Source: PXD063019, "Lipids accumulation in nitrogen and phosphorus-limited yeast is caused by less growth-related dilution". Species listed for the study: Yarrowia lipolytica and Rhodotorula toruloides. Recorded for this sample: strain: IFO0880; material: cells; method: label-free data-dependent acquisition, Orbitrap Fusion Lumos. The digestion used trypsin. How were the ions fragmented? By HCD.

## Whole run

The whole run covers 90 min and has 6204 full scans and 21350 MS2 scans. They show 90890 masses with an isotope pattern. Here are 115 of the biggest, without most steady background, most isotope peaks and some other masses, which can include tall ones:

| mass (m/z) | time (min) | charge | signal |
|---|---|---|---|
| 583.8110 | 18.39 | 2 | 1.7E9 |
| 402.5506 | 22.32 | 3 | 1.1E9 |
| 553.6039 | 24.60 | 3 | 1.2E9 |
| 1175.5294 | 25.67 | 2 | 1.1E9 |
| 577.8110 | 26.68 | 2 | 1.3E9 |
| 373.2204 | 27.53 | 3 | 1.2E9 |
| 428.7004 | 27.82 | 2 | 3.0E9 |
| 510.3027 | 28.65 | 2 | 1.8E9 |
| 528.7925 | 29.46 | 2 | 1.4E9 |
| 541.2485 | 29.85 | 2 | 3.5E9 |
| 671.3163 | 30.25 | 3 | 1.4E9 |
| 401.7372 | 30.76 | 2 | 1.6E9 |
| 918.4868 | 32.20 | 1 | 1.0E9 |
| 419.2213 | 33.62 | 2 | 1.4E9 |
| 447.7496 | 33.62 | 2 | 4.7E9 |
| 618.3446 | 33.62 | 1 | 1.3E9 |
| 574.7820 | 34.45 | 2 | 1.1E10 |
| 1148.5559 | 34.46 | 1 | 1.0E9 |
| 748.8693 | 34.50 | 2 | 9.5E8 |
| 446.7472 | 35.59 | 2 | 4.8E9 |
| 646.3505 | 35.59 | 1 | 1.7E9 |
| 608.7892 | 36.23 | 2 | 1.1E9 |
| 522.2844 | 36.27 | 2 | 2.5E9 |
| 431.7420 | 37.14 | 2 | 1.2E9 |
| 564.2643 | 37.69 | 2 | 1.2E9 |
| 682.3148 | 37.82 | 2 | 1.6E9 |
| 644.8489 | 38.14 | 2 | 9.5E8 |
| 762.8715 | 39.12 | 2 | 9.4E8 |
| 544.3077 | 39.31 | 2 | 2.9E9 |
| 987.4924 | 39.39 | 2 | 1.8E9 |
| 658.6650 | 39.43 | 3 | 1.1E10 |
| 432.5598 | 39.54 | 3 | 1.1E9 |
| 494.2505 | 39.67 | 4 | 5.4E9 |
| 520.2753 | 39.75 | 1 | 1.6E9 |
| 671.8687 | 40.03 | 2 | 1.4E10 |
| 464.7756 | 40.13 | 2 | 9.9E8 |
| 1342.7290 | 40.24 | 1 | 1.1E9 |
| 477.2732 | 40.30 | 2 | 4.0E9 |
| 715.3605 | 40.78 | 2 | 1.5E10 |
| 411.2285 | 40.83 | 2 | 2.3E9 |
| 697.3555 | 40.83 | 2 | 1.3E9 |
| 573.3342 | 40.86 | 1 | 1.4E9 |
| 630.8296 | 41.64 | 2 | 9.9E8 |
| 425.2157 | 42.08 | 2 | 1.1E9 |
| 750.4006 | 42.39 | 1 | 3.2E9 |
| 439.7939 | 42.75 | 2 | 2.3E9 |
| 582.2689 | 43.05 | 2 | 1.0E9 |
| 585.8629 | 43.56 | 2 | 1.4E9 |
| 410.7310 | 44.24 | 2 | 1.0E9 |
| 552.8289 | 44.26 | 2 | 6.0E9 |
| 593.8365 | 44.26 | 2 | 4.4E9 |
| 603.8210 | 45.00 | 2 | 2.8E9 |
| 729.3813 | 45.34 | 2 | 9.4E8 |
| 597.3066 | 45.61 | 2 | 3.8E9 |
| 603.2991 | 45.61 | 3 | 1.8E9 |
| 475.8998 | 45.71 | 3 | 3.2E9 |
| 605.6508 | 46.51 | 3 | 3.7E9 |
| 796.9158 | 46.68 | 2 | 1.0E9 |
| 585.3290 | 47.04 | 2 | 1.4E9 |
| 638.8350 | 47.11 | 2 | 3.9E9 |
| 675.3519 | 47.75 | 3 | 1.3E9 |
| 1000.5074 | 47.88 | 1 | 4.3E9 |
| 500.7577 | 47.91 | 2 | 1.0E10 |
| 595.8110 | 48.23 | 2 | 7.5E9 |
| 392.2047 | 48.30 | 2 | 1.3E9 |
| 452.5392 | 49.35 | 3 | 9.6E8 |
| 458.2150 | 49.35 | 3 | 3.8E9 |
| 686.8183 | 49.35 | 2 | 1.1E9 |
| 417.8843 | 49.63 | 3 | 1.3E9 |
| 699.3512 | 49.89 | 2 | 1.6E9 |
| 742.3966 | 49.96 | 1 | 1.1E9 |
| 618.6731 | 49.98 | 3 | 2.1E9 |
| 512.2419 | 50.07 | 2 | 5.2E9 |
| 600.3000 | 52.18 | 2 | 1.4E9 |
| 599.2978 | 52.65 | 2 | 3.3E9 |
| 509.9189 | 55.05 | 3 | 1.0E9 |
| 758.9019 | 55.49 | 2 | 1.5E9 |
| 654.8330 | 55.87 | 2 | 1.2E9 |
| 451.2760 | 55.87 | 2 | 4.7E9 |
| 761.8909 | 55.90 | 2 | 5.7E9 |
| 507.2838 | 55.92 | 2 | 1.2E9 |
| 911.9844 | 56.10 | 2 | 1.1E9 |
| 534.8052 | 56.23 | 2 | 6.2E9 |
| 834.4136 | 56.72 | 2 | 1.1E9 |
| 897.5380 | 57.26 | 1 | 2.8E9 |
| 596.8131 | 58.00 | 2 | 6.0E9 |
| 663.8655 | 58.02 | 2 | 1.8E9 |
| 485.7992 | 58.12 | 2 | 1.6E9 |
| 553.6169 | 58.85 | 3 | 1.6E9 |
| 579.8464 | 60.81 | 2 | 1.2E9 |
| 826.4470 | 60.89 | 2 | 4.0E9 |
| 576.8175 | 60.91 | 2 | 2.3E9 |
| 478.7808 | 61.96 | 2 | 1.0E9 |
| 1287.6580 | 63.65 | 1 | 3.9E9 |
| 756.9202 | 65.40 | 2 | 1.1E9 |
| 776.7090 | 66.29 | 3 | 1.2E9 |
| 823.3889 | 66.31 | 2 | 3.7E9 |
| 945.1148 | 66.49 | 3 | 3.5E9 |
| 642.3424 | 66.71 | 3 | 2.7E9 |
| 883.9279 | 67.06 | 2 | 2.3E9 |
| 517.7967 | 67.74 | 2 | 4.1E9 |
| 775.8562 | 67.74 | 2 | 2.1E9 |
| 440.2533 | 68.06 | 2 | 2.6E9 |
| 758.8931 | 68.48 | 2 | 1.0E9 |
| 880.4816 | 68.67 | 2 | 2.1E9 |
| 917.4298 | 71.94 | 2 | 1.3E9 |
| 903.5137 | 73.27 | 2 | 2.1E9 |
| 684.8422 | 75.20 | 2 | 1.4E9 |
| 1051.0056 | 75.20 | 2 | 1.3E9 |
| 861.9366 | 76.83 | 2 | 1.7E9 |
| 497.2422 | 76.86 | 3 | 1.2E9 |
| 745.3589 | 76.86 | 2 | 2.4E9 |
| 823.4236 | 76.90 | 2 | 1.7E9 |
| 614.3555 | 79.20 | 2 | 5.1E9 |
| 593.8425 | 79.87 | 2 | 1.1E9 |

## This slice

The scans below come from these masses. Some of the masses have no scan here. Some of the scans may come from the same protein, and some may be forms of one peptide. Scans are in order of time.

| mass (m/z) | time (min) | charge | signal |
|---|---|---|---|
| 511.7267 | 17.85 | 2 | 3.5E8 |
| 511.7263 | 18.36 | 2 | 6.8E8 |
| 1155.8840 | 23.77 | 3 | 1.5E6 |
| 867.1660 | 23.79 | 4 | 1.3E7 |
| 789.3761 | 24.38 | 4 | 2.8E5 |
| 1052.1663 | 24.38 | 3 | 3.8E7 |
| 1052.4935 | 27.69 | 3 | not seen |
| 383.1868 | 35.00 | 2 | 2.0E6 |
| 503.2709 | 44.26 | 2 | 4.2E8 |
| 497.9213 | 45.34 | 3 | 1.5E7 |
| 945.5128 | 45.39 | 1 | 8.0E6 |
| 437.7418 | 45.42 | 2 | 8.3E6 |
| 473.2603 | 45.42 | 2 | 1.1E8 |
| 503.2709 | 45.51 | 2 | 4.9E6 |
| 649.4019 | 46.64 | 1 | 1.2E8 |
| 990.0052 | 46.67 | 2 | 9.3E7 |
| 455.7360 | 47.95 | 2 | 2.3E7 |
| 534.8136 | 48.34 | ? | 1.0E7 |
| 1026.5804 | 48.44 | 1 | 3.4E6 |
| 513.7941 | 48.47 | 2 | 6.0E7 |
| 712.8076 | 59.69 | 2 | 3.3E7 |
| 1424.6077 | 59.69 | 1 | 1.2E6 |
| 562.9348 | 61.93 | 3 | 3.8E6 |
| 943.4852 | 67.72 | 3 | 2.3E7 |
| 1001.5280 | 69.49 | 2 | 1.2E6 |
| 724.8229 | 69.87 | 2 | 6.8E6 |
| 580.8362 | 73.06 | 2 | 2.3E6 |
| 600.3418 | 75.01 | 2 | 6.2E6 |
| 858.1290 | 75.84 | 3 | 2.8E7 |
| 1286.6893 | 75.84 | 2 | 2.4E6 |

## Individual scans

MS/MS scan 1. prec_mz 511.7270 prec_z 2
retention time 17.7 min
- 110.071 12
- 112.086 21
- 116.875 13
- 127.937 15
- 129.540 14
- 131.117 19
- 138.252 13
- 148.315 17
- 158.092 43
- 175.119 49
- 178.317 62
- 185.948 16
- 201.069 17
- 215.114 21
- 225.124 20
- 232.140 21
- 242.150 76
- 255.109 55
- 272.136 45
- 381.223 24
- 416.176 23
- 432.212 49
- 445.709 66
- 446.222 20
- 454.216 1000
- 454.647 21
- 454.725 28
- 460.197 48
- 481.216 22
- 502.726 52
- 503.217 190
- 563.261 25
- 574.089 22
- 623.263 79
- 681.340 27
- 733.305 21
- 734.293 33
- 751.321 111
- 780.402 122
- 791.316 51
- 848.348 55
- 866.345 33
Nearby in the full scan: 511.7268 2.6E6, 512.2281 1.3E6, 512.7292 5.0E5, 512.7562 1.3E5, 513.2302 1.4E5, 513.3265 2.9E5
Potential peptides:
#1 DRQYC[+125.0477]GR [98%]
From: BY PROTMAP: gi|472583611|gb|EMS21244.1| small subunit ribosomal protein S27Ae [Rhodosporidium toruloides NP11] gi|647396970|emb|CDR39730.1| RHTO0S04e08350g1_1 [Rhodosporidium toruloides] (FGENESH: predicted gene_1.339, A0A0K3C6J0)
Peak identities:
112.086  imm(R-NH3)
158.092  y1-NH3
175.119  y1
215.114  y2-NH3
232.140  y2
255.109  b2-NH3
272.136  b2
454.216  y6++
460.197  y3
502.726  p-H2O++
503.217  p-NH3++
563.261  b4
623.263  y4
734.293  y5-NH3
751.321  y5
791.316  b5
848.348  b6

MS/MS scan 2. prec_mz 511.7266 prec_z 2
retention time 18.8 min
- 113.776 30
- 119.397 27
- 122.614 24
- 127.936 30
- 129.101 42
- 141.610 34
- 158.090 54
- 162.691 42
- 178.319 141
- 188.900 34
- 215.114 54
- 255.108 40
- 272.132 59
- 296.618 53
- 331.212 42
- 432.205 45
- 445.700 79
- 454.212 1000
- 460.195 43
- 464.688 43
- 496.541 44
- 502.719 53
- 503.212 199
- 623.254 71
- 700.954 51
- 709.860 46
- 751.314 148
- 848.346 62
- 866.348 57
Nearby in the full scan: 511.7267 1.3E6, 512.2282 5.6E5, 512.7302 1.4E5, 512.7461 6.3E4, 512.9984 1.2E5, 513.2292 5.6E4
The same precursor as scan 1. Recurring here: scan 1's b2, b6, y3, y4, y5 and y6++.
Potential peptides:
#1 DRQYC[+125.0477]GR [90%]
From: BY PROTMAP: gi|472583611|gb|EMS21244.1| small subunit ribosomal protein S27Ae [Rhodosporidium toruloides NP11] gi|647396970|emb|CDR39730.1| RHTO0S04e08350g1_1 [Rhodosporidium toruloides] (FGENESH: predicted gene_1.339, A0A0K3C6J0)
Peak identities:
158.090  y1-NH3
215.114  y2-NH3
255.108  b2-NH3
272.132  b2
445.700  y6-NH3++
454.212  y6++
460.195  y3
502.719  p-H2O++
503.212  p-NH3++
623.254  y4
751.314  y5
848.346  b6

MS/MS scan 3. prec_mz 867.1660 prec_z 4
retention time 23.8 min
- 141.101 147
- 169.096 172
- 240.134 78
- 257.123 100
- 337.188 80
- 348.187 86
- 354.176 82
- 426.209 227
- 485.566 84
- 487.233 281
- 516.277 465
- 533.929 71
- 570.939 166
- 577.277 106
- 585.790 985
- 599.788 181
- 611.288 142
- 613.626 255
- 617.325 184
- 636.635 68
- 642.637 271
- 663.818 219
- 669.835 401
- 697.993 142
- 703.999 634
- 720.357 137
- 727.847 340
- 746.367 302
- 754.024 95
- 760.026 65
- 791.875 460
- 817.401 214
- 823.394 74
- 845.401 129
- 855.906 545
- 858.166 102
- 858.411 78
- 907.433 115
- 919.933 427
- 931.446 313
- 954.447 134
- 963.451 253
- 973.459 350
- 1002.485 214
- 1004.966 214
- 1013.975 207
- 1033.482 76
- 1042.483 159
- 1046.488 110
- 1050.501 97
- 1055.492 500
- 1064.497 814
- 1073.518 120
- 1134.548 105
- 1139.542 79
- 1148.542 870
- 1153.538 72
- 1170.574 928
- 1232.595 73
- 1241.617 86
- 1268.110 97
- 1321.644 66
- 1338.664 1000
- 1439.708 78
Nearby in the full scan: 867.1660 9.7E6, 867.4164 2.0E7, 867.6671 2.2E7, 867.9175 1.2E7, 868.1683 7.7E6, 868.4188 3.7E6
Potential peptides:
#1 GPRN[+0.9840]GGAPHQPQQQQQQSTTPAPAANAETPASNK [95%]
From: BY PROTMAP: gi|647403498|emb|CDR49612.1| RHTO0S28e01662g1_1 [Rhodosporidium toruloides] (FGENESH: predicted gene_5.199, A0A0K3CD26)
Peak identities:
141.101  internal-AP-CO
169.096  internal-AP
240.134  internal-APA
257.123  internal-QQ
337.188  internal-PAPA
348.187  y3
354.176  internal-QPQ
426.209  b4
485.566  b14+++
487.233  b10++
516.277  y5
570.939  b16+++
577.277  y12-NH3++
585.790  y12++
599.788  b12++
611.288  b7
613.626  b17+++
617.325  y6
642.637  b18+++
663.818  b13++
669.835  y14++
720.357  y15++
727.847  b14++
746.367  y7
791.875  b15++
817.401  y8
845.401  b9
855.906  b16++
907.433  b27+++
919.933  b17++
931.446  y9
954.447  b18-H2O++
963.451  b18++
973.459  b10
1002.485  y10
1004.966  b19-H2O++
1013.975  b19++
1064.497  b20++
1073.518  y11
1134.548  y22++
1139.542  b22-H2O++
1148.542  b22++
1153.538  y12-NH3
1170.574  y12
1232.595  b24++
1241.617  y13
1268.110  b25++
1321.644  y14-NH3
1338.664  y14
1439.708  y15

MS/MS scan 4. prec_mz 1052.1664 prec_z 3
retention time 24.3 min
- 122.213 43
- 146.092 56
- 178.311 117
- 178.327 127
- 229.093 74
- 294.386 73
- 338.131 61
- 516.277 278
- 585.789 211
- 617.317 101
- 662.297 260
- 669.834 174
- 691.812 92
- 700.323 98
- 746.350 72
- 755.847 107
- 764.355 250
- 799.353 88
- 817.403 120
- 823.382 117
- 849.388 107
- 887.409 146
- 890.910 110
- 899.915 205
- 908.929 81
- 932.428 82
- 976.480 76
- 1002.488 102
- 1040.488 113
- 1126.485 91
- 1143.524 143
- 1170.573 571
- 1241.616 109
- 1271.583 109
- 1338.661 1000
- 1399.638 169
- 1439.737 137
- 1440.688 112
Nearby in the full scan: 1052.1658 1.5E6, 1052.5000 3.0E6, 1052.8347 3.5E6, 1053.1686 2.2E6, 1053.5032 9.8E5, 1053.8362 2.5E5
Relative to scan 3, this peptide measures about 311.16 Da lighter. The peaks in common include that scan's y5, y8, y10, y12, y12++, y13, y14 and y14++. Shifted by that mass, divided by the ion's charge: that scan's b10 to 662.297 (b7 here), b16++ to 700.323 (b13++ here), b17++ to 764.355 (b14++ here).
Potential peptides:
#1 NGGAPHQPQQQQQQSTTPAPAANAETPASNK [99%]
From: BY PROTMAP: gi|647403498|emb|CDR49612.1| RHTO0S28e01662g1_1 [Rhodosporidium toruloides] (FGENESH: predicted gene_5.199, A0A0K3CD26)
Peak identities:
229.093  b3
516.277  y5
585.789  y12++
662.297  b7
669.834  y14++
691.812  b13-NH3++
700.323  b13++
755.847  b14-NH3++
764.355  b14++
799.353  b15-NH3++
817.403  y8
849.388  b16-H2O++
887.409  b9
899.915  b17-H2O++
1002.488  y10
1143.524  b11
1170.573  y12
1241.616  y13
1271.583  b12
1338.661  y14
1399.638  b13

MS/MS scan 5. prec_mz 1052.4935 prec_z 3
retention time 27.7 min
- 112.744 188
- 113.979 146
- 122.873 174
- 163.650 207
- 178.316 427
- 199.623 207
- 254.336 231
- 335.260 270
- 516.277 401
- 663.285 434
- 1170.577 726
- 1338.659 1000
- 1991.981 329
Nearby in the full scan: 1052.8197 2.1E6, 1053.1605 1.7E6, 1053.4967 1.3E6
Compared with scan 4, this peptide measures about 0.98 Da heavier. Shared peaks include scan 4's y5, y12 and y14. Moved by the same mass: scan 4's b7 to 663.285.
Potential peptides:
#1 N[+0.9840]GGAPHQPQQQQQQSTTPAPAANAETPASNK [55%]
From: BY PROTMAP: gi|647403498|emb|CDR49612.1| RHTO0S28e01662g1_1 [Rhodosporidium toruloides] (FGENESH: predicted gene_5.199, A0A0K3CD26), if the peptide is right
Peak identities:
516.277  y5
663.285  b7
1170.577  y12
1338.659  y14

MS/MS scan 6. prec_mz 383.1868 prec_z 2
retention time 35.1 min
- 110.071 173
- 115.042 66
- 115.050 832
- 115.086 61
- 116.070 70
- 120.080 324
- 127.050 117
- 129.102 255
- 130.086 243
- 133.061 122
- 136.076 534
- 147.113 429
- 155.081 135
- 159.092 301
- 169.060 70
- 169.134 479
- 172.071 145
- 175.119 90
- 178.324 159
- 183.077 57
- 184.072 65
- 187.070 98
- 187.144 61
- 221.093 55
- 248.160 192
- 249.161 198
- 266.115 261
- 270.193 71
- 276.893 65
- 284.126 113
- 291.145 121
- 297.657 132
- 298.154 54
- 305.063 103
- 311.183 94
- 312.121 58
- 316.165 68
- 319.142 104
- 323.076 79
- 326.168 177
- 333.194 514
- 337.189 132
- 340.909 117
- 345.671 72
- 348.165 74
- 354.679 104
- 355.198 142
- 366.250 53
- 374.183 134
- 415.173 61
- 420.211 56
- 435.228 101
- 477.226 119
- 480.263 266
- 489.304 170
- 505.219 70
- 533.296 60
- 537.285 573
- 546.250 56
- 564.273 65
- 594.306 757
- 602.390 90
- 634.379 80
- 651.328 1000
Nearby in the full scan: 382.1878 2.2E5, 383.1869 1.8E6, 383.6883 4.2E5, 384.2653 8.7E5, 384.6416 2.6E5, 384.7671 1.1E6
Potential peptides:
#1 GGGGGFWK [99%]
From: Proteophosphoglycan ppg4 (AAT19DRAFT_13393, A0A2T0AEC9)
Peak identities:
115.050  b2
120.080  imm(F)
129.102  y1-H2O
130.086  y1-NH3
147.113  y1
159.092  imm(W)
172.071  b3
297.657  y5++
316.165  y2-NH3
319.142  internal-GGGF
326.168  y6++
333.194  y2
354.679  y7++
374.183  p-H2O++
415.173  b6-H2O
480.263  y3
537.285  y4
594.306  y5
651.328  y6

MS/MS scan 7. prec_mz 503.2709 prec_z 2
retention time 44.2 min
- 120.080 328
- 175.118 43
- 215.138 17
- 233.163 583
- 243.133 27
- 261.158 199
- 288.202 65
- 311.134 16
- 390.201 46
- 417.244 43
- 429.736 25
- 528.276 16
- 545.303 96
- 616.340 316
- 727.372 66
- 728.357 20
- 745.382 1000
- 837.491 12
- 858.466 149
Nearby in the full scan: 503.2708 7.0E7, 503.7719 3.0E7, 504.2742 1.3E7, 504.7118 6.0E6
Potential peptides:
#1 FLEAQELR [99%]
From: Coatomer subunit beta' (FGENESH: predicted gene_1.424, A0A0K3C6U5)
Peak identities:
120.080  imm(F)
175.118  y1
215.138  internal-LE-CO
233.163  a2
243.133  internal-LE
261.158  b2
288.202  y2
390.201  b3
417.244  y3
429.736  y7++
528.276  y4-NH3
545.303  y4
616.340  y5
727.372  y6-H2O
728.357  y6-NH3
745.382  y6
858.466  y7

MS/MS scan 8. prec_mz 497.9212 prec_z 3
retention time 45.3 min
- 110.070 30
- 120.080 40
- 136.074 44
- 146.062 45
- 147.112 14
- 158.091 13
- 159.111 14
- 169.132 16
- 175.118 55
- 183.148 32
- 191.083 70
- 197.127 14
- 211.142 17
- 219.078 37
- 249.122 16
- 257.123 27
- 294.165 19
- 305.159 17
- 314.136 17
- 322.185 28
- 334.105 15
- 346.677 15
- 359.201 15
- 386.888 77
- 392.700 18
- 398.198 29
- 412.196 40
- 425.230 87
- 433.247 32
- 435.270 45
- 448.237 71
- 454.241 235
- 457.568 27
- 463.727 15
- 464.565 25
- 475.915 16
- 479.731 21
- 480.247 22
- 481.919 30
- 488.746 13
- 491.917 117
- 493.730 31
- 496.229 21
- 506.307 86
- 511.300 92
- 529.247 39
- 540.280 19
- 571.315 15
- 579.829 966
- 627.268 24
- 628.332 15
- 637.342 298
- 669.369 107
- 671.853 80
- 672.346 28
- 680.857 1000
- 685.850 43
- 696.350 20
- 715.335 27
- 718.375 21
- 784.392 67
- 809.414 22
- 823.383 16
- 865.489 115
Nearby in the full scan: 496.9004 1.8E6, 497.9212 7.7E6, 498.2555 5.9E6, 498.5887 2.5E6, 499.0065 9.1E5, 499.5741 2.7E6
Potential peptides:
#1 MSDHRPVYAIFR [99%]
From: phosphoinositide 5-phosphatase (Rt10032_c08g3646, A0A511KGX8)
Peak identities:
110.070  imm(H)
120.080  imm(F)
136.074  imm(Y)
158.091  y1-NH3
169.132  internal-PV-CO
175.118  y1
191.083  a2
197.127  internal-PV
219.078  b2
294.165  internal-HR
305.159  y2-NH3
314.136  b5++
322.185  y2
334.105  b3
386.888  y9+++
412.196  b7++
425.230  y10+++
433.247  y7++
435.270  y3
454.241  y11+++
491.917  p-H2O+++
493.730  b8++
506.307  y4
511.300  y8++
529.247  b9++
571.315  y9-NH3++
579.829  y9++
627.268  b5
628.332  y10-H2O++
637.342  y10++
669.369  y5
671.853  y11-H2O++
672.346  y11-NH3++
680.857  y11++
823.383  b7
865.489  y7

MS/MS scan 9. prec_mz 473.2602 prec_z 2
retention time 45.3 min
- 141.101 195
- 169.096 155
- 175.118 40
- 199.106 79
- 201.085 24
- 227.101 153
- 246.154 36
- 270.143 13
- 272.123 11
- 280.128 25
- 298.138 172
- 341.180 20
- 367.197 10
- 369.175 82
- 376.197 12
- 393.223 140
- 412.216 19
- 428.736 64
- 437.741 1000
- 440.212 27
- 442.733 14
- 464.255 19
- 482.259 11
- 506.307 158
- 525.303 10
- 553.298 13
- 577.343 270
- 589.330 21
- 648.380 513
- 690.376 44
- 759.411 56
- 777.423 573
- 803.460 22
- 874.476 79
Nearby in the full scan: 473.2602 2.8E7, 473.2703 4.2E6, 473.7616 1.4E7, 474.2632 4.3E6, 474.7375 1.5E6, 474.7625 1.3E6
Potential peptides:
#1 APEAALFAR [99%]
From: Coatomer subunit beta' (FGENESH: predicted gene_1.424, A0A0K3C6U5)
Peak identities:
141.101  a2
169.096  b2
175.118  y1
199.106  internal-PE-CO
201.085  internal-EA
227.101  internal-PE
246.154  y2
270.143  a3
272.123  internal-EAA
280.128  b3-H2O
298.138  b3
341.180  a4
369.175  b4
376.197  y3-NH3
393.223  y3
412.216  a5
428.736  y8-H2O++
437.741  y8++
440.212  b5
464.255  p-H2O++
482.259  internal-PEAAL
506.307  y4
525.303  a6
553.298  b6
577.343  y5
648.380  y6
759.411  y7-H2O
777.423  y7
874.476  y8

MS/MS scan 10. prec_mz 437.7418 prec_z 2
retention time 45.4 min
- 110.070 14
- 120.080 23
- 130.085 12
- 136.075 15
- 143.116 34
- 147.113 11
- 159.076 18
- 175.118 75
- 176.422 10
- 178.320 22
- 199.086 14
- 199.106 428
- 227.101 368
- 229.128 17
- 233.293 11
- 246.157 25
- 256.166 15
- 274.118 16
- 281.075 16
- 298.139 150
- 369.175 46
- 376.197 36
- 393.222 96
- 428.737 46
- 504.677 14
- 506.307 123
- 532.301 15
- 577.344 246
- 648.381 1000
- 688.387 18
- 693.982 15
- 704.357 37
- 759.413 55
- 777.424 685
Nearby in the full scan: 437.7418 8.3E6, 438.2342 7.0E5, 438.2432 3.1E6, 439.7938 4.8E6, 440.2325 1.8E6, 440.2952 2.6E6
Relative to scan 9, the neutral mass is about 71.04 Da lighter. The two peak together, so the shorter may have broken off the longer in the ion source. The peaks in common include scan 9's y1, y2, y3, y4, y5, y6 and y7. Shifted by that mass: scan 9's b3 to 227.101 (b2 here), b4 to 298.139 (b3 here), b5 to 369.175 (b4 here).
Potential peptides:
#1 PEAALFAR [99%]
From: Coatomer subunit beta' (FGENESH: predicted gene_1.424, A0A0K3C6U5)
Peak identities:
120.080  imm(F)
175.118  y1
199.106  a2
227.101  b2
229.128  y2-NH3
246.157  y2
256.166  internal-AAL
298.139  b3
369.175  b4
376.197  y3-NH3
393.222  y3
428.737  p-H2O++
506.307  y4
577.344  y5
648.381  y6
759.413  y7-H2O
777.424  y7

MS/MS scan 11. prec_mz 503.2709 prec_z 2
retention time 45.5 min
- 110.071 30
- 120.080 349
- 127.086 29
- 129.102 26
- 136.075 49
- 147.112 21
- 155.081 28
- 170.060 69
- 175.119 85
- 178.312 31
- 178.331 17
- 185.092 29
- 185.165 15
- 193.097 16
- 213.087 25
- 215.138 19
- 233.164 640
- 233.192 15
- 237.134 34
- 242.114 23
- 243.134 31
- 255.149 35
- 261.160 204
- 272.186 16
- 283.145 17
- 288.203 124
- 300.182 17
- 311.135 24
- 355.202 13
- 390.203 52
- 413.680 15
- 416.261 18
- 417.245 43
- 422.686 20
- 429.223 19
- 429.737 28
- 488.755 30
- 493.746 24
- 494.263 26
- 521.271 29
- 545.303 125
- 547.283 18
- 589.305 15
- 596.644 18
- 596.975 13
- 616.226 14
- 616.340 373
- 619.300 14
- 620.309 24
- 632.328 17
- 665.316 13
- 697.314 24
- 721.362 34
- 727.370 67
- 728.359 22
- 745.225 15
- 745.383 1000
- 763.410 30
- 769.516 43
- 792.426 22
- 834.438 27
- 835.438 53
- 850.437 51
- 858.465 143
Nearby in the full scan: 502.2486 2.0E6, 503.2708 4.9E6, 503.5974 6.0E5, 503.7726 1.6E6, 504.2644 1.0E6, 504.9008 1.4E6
The same precursor as scan 7. Shared peaks include scan 7's y1, y2, y3, y4, y5, y6, y7 and y7++.
Potential peptides:
#1 FLEAQELR [99%]
From: Coatomer subunit beta' (FGENESH: predicted gene_1.424, A0A0K3C6U5)
Peak identities:
120.080  imm(F)
175.119  y1
215.138  internal-LE-CO
233.164  a2
243.134  internal-LE
261.160  b2
288.203  y2
390.203  b3
417.245  y3
429.737  y7++
494.263  p-H2O++
545.303  y4
616.340  y5
727.370  y6-H2O
728.359  y6-NH3
745.383  y6
858.465  y7
Another precursor seems to contribute: GPSFAELGAR (2+), giving b2 155.081, b3 242.114, y4 416.261, y7 763.410, y8 850.437

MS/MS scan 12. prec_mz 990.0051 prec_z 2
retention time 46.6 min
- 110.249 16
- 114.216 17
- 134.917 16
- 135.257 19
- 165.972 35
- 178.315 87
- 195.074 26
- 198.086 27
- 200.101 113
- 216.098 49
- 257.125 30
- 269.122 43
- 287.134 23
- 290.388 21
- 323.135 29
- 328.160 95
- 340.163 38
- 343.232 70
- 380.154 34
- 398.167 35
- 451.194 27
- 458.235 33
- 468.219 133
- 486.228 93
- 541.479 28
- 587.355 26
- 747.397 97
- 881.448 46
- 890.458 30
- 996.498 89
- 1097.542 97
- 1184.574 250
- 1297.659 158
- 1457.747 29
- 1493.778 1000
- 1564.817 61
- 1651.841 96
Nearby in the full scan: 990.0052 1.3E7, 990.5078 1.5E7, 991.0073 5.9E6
Potential peptides:
#1 AQQSAPVLSTGSTGYSTPVK [90%]
From: Proteophosphoglycan ppg4 (FGENESH: predicted gene_16.146, A0A0K3CNP3)
Peak identities:
198.086  internal-QS-H2O
200.101  b2
216.098  internal-QS
257.125  internal-QQ
269.122  internal-QSA-H2O
287.134  internal-QSA
328.160  b3
343.232  y3
398.167  b4-NH3
458.235  a5
468.219  b5-H2O
486.228  b5
747.397  y15++
881.448  y18-H2O++
890.458  y18++
996.498  y10
1097.542  y11
1184.574  y12
1297.659  y13
1493.778  y15
1564.817  y16
1651.841  y17

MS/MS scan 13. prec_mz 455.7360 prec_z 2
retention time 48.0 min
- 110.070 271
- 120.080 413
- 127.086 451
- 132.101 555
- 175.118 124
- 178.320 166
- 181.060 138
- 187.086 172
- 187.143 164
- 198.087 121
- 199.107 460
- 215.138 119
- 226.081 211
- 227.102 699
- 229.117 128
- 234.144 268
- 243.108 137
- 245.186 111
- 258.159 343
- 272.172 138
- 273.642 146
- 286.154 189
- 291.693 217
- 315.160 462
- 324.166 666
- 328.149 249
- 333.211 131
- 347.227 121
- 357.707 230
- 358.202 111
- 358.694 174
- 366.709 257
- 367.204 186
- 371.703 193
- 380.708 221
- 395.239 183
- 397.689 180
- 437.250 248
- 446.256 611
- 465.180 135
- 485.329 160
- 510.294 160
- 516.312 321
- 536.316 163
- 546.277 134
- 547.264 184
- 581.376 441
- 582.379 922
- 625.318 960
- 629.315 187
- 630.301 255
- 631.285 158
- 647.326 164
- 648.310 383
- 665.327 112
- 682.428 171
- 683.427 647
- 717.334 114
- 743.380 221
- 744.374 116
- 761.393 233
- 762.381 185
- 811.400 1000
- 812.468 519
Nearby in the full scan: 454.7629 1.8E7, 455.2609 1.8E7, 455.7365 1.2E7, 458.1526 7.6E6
Potential peptides:
#1 VWDYLSK [95%]
From: Coatomer subunit beta' (FGENESH: predicted gene_1.424, A0A0K3C6U5)
Peak identities:
234.144  y2
258.159  a2
286.154  b2
347.227  y3
397.689  y6-NH3++
510.294  y4
625.318  y5
811.400  y6

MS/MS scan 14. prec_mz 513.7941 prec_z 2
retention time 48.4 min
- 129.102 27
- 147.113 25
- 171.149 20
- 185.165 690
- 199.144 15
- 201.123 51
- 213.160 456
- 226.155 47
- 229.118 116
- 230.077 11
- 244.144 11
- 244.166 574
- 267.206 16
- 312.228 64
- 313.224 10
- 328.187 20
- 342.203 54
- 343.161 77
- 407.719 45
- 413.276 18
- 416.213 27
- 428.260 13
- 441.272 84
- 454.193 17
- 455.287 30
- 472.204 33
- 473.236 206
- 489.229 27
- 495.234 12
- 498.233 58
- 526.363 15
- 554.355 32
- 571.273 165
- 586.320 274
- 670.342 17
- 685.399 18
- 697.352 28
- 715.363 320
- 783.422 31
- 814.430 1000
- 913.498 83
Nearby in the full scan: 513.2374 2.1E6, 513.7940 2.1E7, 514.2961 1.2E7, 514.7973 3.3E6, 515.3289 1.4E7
Potential peptides:
#1 LVVELGGDPK [99%]
From: Ankyrin repeat-containing domain protein (FGENESH: predicted gene_1.538, A0A0K3C7N9)
Peak identities:
129.102  y1-H2O
147.113  y1
171.149  internal-VV-CO
185.165  a2
199.144  internal-VV
201.123  internal-VE-CO
213.160  b2
226.155  y2-H2O
229.118  internal-VE
230.077  internal-GGD
244.166  y2
312.228  b3
328.187  internal-VVE
342.203  internal-VEL
343.161  internal-LGGD
407.719  y8++
413.276  a4
416.213  y4
441.272  b4
473.236  y5
526.363  a5
554.355  b5
586.320  y6
697.352  y7-H2O
715.363  y7
783.422  b8
814.430  y8
913.498  y9

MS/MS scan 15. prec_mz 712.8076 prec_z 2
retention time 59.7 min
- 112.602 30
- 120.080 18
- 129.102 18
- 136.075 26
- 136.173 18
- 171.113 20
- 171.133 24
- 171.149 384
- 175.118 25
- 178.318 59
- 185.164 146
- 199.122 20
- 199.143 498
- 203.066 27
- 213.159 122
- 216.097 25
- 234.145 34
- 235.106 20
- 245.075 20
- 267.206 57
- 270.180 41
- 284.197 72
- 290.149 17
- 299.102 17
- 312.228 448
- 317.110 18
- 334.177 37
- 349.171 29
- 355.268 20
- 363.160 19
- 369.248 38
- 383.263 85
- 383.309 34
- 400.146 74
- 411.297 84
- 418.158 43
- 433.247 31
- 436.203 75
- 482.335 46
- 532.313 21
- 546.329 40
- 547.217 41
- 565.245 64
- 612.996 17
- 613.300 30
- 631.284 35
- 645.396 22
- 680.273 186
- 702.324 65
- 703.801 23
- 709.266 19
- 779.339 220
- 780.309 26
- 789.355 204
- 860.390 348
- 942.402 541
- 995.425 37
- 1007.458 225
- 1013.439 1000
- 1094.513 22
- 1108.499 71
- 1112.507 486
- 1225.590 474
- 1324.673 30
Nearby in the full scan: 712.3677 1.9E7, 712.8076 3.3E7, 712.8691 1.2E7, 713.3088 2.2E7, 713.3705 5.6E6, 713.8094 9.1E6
Potential peptides:
#1 DSNTFASAC[+125.0477]LDR [99%]
From: Coatomer subunit beta' (FGENESH: predicted gene_1.424, A0A0K3C6U5)
Peak identities:
120.080  imm(F)
175.118  y1
203.066  b2
290.149  y2
299.102  b3-H2O
317.110  b3
400.146  b4-H2O
418.158  b4
547.217  b5-H2O
631.284  y4
702.324  y5
703.801  p-H2O++
789.355  y6
860.390  y7
1007.458  y8
1108.499  y9
Another precursor seems to contribute: VVLVAYVDESDSK (2+), giving b2 199.143, y2 234.145, b3 312.228, y3 349.171, b4 411.297, y4 436.203, b5 482.335, y5 565.245, b6 645.396, y6 680.273, y7 779.339, y8 942.402, y9 1013.439, y10 1112.507, y11 1225.590

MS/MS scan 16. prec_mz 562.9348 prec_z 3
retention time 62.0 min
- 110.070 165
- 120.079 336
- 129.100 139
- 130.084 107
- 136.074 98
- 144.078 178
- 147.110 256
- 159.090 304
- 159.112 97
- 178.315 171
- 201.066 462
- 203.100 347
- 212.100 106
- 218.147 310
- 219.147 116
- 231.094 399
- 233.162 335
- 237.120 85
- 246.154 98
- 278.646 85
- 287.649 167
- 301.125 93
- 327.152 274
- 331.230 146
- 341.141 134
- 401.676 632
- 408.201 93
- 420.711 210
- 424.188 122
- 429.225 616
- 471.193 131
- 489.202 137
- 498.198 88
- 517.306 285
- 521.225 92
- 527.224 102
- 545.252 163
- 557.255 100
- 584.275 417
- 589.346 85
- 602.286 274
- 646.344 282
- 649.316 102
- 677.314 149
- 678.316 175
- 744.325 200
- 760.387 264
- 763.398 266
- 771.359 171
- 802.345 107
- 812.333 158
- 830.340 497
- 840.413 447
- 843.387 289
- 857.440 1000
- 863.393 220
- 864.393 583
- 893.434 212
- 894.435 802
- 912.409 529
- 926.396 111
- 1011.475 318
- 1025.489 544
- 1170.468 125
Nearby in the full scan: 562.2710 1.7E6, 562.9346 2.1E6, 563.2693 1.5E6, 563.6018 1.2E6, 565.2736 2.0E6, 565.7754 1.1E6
Potential peptides:
#1 TYHSLC[+125.0477]PNEWIAK [99%]
From: Cytochrome c oxidase subunit (Rt10032_c14g5211, A0A511KNU2)
Peak identities:
110.070  imm(H)
129.100  y1-H2O
130.084  y1-NH3
136.074  imm(Y)
147.110  y1
159.090  imm(W)
212.100  internal-PN
218.147  y2
237.120  a2
301.125  internal-YH
331.230  y3
341.141  internal-PNE
420.711  y7-NH3++
429.225  y7++
471.193  b4-H2O
489.202  b4
517.306  y4
521.225  b8++
557.255  p-NH3+++
584.275  b5-H2O
602.286  b5
646.344  y5
760.387  y6
802.345  a6
812.333  b6-H2O
830.340  b6
840.413  y7-NH3
857.440  y7
1170.468  b9

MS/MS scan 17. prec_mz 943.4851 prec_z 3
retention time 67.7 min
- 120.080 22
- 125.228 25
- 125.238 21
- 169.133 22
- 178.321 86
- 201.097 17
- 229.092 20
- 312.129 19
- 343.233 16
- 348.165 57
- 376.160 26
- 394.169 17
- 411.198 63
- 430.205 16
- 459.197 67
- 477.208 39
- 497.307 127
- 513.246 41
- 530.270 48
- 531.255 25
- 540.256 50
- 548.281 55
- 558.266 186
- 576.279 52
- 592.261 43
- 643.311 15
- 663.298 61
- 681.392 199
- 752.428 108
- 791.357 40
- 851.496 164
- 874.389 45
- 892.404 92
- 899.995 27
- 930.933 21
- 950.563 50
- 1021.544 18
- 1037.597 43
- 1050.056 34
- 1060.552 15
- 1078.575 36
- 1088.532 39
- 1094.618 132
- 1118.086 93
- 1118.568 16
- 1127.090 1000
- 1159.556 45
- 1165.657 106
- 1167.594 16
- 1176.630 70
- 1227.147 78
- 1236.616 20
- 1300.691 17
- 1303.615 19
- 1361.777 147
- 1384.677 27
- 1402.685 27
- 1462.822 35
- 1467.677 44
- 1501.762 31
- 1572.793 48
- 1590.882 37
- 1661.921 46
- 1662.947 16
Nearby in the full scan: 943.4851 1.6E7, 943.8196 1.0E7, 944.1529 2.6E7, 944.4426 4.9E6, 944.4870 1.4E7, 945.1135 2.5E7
Potential peptides:
#1 GGGGFTVPGGWGHAGATPVAGSVVAPSPGPVK [99%]
From: BY PROTMAP: gi|647403498|emb|CDR49612.1| RHTO0S28e01662g1_1 [Rhodosporidium toruloides] (FGENESH: predicted gene_5.199, A0A0K3CD26)
Peak identities:
120.080  imm(F)
201.097  a4
229.092  b4
343.233  y3
348.165  a5
376.160  b5
459.197  b6-H2O
477.208  b6
497.307  y5
548.281  a7
558.266  b7-H2O
576.279  b7
592.261  internal-PGGWGH
681.392  y7
752.428  y8
851.496  y9
899.995  y20++
930.933  b22-H2O++
950.563  y10
1021.544  y22++
1037.597  y11
1050.056  y23++
1094.618  y12
1118.086  y25-H2O++
1118.568  y25-NH3++
1127.090  y25++
1165.657  y13
1176.630  y26++
1227.147  y27++
1300.691  y28++
1361.777  y15
1462.822  y16
1467.677  b17
1590.882  y18
1661.921  y19

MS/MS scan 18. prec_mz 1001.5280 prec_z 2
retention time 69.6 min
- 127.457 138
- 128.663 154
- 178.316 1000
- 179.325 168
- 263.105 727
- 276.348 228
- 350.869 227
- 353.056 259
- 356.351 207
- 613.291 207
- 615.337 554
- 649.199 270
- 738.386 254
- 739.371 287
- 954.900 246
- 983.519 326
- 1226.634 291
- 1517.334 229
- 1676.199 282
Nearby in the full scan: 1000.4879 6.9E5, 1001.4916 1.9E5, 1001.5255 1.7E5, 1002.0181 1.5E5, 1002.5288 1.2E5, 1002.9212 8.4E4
Potential peptides: unassigned

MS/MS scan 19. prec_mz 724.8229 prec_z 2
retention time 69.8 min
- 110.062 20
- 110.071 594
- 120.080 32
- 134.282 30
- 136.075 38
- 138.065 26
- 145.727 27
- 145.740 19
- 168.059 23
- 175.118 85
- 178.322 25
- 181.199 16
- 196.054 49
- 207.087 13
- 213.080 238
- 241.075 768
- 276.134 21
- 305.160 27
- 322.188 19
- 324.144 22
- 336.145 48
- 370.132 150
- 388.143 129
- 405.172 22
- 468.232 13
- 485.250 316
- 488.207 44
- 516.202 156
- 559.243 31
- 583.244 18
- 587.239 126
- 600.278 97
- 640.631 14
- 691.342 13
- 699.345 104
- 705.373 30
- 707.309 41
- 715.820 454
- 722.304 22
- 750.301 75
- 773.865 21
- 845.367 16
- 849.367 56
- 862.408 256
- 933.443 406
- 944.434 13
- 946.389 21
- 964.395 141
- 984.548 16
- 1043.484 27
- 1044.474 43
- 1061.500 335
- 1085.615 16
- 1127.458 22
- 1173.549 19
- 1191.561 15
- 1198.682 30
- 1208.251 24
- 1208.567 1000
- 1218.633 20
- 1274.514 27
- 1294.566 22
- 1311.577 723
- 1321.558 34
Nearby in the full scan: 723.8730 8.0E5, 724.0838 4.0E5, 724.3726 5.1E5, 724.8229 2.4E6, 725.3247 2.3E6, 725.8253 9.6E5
Potential peptides:
#1 HCFQAYVDYFR [99%]
From: Cytochrome c oxidase subunit (Rt10032_c14g5211, A0A511KNU2)
Peak identities:
110.071  imm(H)
120.080  imm(F)
136.075  imm(Y)
175.118  y1
213.080  a2
241.075  b2
276.134  internal-FQ
305.160  y2-NH3
322.188  y2
370.132  b3-H2O
388.143  b3
485.250  y3
488.207  a4
516.202  b4
559.243  a5
583.244  y4-NH3
587.239  b5
600.278  y4
699.345  y5
715.820  p-H2O++
722.304  a6
750.301  b6
849.367  b7
862.408  y6
933.443  y7
946.389  b8-H2O
964.395  b8
1043.484  y8-H2O
1044.474  y8-NH3
1061.500  y8
1127.458  b9
1208.567  y9
1274.514  b10
1311.577  y10

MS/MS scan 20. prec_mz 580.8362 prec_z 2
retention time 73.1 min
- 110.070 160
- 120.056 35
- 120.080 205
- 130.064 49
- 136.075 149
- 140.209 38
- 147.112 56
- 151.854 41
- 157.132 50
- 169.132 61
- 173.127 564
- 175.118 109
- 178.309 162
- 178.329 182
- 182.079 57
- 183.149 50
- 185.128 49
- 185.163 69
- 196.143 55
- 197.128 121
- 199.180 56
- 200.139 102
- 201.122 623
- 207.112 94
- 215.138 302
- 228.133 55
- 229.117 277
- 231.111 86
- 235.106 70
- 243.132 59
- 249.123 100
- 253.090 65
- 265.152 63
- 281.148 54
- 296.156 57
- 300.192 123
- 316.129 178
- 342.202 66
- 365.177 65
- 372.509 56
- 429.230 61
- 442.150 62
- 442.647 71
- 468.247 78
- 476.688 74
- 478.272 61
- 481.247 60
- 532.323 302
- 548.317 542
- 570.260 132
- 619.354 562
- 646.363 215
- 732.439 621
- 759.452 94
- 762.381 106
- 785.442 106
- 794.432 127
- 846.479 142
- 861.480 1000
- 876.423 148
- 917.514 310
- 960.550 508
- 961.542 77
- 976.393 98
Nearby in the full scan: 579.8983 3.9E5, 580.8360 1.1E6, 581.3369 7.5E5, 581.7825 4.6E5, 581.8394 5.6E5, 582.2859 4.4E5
Potential peptides:
#1 SLVELAPYLR [99%]
From: Non-structural maintenance of chromosomes element 1 homolog (FGENESH: predicted gene_1.438, A0A0K3C7C2)
Peak identities:
136.075  imm(Y)
157.132  internal-LA-CO
173.127  a2
175.118  y1
185.128  internal-LA
201.122  b2
215.138  internal-EL-CO
229.117  internal-VE
243.132  internal-EL
300.192  b3
342.202  internal-LVE
429.230  b4
548.317  y4
619.354  y5
732.439  y6
861.480  y7
960.550  y8

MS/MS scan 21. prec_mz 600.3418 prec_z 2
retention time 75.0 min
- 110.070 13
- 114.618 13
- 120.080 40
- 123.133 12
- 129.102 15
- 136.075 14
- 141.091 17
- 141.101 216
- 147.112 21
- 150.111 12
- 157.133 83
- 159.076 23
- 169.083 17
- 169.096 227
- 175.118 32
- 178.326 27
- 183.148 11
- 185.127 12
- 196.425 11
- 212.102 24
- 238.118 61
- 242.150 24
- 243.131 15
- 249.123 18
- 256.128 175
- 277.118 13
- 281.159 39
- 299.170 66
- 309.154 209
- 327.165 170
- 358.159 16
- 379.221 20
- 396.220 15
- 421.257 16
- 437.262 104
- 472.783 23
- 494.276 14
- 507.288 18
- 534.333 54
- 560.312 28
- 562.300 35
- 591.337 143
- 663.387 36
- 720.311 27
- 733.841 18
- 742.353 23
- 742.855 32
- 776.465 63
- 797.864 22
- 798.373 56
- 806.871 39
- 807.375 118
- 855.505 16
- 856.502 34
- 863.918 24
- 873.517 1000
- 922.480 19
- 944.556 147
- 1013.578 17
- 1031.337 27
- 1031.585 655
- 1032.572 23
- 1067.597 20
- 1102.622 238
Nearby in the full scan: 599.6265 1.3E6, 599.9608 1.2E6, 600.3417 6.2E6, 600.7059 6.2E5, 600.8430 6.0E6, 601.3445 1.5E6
Potential peptides:
#1 PASAPLELFVR [99%]
From: Proteophosphoglycan ppg4 (FGENESH: predicted gene_5.406, A0A0K3CEM5)
Peak identities:
120.080  imm(F)
141.101  a2
159.076  internal-AS
169.096  b2
175.118  y1
238.118  b3-H2O
243.131  internal-LE
256.128  b3
299.170  a4
309.154  b4-H2O
327.165  b4
421.257  y3
437.262  y7++
472.783  y8++
507.288  y9-H2O++
534.333  y4
591.337  p-H2O++
663.387  y5
776.465  y6
855.505  y7-H2O
873.517  y7
944.556  y8
1013.578  y9-H2O
1031.585  y9
1102.622  y10

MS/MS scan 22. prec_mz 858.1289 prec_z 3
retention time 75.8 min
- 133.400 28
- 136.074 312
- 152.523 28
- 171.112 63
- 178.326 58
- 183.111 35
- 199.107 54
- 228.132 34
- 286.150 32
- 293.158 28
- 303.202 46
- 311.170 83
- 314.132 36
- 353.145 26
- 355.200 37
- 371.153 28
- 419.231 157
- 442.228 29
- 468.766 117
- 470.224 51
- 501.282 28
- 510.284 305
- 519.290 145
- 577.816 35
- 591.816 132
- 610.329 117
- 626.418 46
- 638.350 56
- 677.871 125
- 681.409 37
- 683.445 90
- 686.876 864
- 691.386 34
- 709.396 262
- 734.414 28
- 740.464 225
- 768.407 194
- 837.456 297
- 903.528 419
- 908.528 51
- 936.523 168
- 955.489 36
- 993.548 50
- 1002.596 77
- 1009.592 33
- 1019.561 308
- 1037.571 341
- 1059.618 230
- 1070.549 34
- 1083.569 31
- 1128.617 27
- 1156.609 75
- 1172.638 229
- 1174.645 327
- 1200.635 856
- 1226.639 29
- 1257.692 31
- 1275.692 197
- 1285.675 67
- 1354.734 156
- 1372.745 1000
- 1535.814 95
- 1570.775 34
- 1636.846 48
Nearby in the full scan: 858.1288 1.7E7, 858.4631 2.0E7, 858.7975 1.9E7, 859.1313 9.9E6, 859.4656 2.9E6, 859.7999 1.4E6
Potential peptides:
#1 ERPNLVQVTYPTDGVYGGPLLGVK [99%]
From: Coatomer subunit beta' (FGENESH: predicted gene_1.424, A0A0K3C6U5)
Peak identities:
136.074  imm(Y)
171.112  internal-LG
199.107  internal-PT
228.132  internal-NL
286.150  b2
303.202  y3
314.132  internal-PTD
355.200  b6++
371.153  internal-PTDG
419.231  b7++
468.766  b8++
470.224  internal-PTDGV
510.284  b9-H2O++
519.290  b9++
591.816  b10-H2O++
610.329  b5
626.418  y6
638.350  y13++
677.871  y14-H2O++
683.445  y7
686.876  y14++
691.386  b6-H2O
709.396  b6
740.464  y8
768.407  y15++
837.456  b7
903.528  y9
908.528  a8
936.523  b8
1002.596  y10
1019.561  b9-H2O
1037.571  b9
1059.618  y11
1172.638  a10
1174.645  y12
1200.635  b10
1257.692  y13-H2O
1275.692  y13
1354.734  y14-H2O
1372.745  y14
1535.814  y15
1570.775  b14
1636.846  y16

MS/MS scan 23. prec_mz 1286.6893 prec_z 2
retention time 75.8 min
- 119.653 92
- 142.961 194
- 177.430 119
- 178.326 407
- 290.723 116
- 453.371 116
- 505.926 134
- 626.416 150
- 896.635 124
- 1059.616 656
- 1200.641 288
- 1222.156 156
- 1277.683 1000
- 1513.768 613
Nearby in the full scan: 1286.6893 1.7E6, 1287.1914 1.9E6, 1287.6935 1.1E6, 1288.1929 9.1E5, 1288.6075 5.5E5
The same neutral mass as scan 22, in a different charge state and at about the same time. Shared peaks include scan 22's b10, y6 and y11.
Potential peptides:
#1 ERPNLVQVTYPTDGVYGGPLLGVK [60%]
From: Coatomer subunit beta' (FGENESH: predicted gene_1.424, A0A0K3C6U5), if the peptide is right
Peak identities:
626.416  y6
1059.616  y11
1200.641  b10
1222.156  y23++
1277.683  p-H2O++
1513.768  b13

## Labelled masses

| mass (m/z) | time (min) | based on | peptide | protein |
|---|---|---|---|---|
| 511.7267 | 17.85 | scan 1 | DRQYC[+125.0477]GR | BY PROTMAP: gi|472583611|gb|EMS21244.1| small subunit ribosomal protein S27Ae [Rhodosporidium toruloides NP11] gi|647396970|emb|CDR39730.1| RHTO0S04e08350g1_1 [Rhodosporidium toruloides] (A0A0K3C6J0) |
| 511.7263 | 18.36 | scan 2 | DRQYC[+125.0477]GR | BY PROTMAP: gi|472583611|gb|EMS21244.1| small subunit ribosomal protein S27Ae [Rhodosporidium toruloides NP11] gi|647396970|emb|CDR39730.1| RHTO0S04e08350g1_1 [Rhodosporidium toruloides] (A0A0K3C6J0) |
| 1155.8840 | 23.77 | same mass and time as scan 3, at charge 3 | GPRN[+0.9840]GGAPHQPQQQQQQSTTPAPAANAETPASNK | BY PROTMAP: gi|647403498|emb|CDR49612.1| RHTO0S28e01662g1_1 [Rhodosporidium toruloides] (A0A0K3CD26) |
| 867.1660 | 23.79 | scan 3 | GPRN[+0.9840]GGAPHQPQQQQQQSTTPAPAANAETPASNK | BY PROTMAP: gi|647403498|emb|CDR49612.1| RHTO0S28e01662g1_1 [Rhodosporidium toruloides] (A0A0K3CD26) |
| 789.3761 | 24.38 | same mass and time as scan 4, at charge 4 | NGGAPHQPQQQQQQSTTPAPAANAETPASNK | BY PROTMAP: gi|647403498|emb|CDR49612.1| RHTO0S28e01662g1_1 [Rhodosporidium toruloides] (A0A0K3CD26) |
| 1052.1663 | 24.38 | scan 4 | NGGAPHQPQQQQQQSTTPAPAANAETPASNK | BY PROTMAP: gi|647403498|emb|CDR49612.1| RHTO0S28e01662g1_1 [Rhodosporidium toruloides] (A0A0K3CD26) |
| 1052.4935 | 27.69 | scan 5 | N[+0.9840]GGAPHQPQQQQQQSTTPAPAANAETPASNK (uncertain) | BY PROTMAP: gi|647403498|emb|CDR49612.1| RHTO0S28e01662g1_1 [Rhodosporidium toruloides] (A0A0K3CD26), if the peptide is right |
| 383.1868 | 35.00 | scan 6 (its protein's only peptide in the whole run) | GGGGGFWK | Proteophosphoglycan ppg4 (A0A2T0AEC9) (rests on one peptide) |
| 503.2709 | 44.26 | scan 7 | FLEAQELR | Coatomer subunit beta' (A0A0K3C6U5) |
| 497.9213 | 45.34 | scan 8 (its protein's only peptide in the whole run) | MSDHRPVYAIFR | phosphoinositide 5-phosphatase (A0A511KGX8) (rests on one peptide) |
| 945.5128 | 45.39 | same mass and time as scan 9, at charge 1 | APEAALFAR | Coatomer subunit beta' (A0A0K3C6U5) |
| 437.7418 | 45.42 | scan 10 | PEAALFAR | Coatomer subunit beta' (A0A0K3C6U5) |
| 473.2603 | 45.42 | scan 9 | APEAALFAR | Coatomer subunit beta' (A0A0K3C6U5) |
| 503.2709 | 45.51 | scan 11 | FLEAQELR | Coatomer subunit beta' (A0A0K3C6U5) |
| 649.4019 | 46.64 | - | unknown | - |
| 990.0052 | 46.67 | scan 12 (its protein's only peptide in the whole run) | AQQSAPVLSTGSTGYSTPVK | Proteophosphoglycan ppg4 (A0A0K3CNP3) (rests on one peptide) |
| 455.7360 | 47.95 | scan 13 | VWDYLSK | Coatomer subunit beta' (A0A0K3C6U5) |
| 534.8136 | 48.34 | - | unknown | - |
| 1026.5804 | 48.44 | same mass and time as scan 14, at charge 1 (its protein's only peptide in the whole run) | LVVELGGDPK | Ankyrin repeat-containing domain protein (A0A0K3C7N9) (rests on one peptide) |
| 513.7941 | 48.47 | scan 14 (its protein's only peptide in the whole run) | LVVELGGDPK | Ankyrin repeat-containing domain protein (A0A0K3C7N9) (rests on one peptide) |
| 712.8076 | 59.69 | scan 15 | DSNTFASAC[+125.0477]LDR | Coatomer subunit beta' (A0A0K3C6U5) |
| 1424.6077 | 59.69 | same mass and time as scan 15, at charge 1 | DSNTFASAC[+125.0477]LDR | Coatomer subunit beta' (A0A0K3C6U5) |
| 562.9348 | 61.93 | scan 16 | TYHSLC[+125.0477]PNEWIAK | Cytochrome c oxidase subunit (A0A511KNU2) |
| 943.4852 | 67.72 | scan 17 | GGGGFTVPGGWGHAGATPVAGSVVAPSPGPVK | BY PROTMAP: gi|647403498|emb|CDR49612.1| RHTO0S28e01662g1_1 [Rhodosporidium toruloides] (A0A0K3CD26) |
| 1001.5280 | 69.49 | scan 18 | unknown | - |
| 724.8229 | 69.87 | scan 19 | HCFQAYVDYFR | Cytochrome c oxidase subunit (A0A511KNU2) |
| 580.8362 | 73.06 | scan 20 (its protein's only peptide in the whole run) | SLVELAPYLR | Non-structural maintenance of chromosomes element 1 homolog (A0A0K3C7C2) (rests on one peptide) |
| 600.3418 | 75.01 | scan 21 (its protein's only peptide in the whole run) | PASAPLELFVR | Proteophosphoglycan ppg4 (A0A0K3CEM5) (rests on one peptide) |
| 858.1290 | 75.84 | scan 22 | ERPNLVQVTYPTDGVYGGPLLGVK | Coatomer subunit beta' (A0A0K3C6U5) |
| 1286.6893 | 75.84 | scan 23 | ERPNLVQVTYPTDGVYGGPLLGVK (uncertain) | Coatomer subunit beta' (A0A0K3C6U5), if the peptide is right |

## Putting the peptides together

- Scans 3, 4 and 17: 3 peptides of BY PROTMAP: gi|647403498|emb|CDR49612.1| RHTO0S28e01662g1_1 [Rhodosporidium toruloides] (FGENESH: predicted gene_5.199, A0A0K3CD26). These scans cover residues 553-584 and 626-659 of its 757 residues. Scan 5 may belong here too.
- Scans 7, 9, 10, 11, 13, 15 and 22: 6 peptides of Coatomer subunit beta' (FGENESH: predicted gene_1.424, A0A0K3C6U5). These scans cover residues 153-164, 212-218, 419-442, 624-631 and 754-762 of its 900 residues. Scan 23 may belong here too.
- Scans 16 and 19: 2 peptides of Cytochrome c oxidase subunit (Rt10032_c14g5211, A0A511KNU2). These scans cover residues 28-38 and 56-68 of its 83 residues.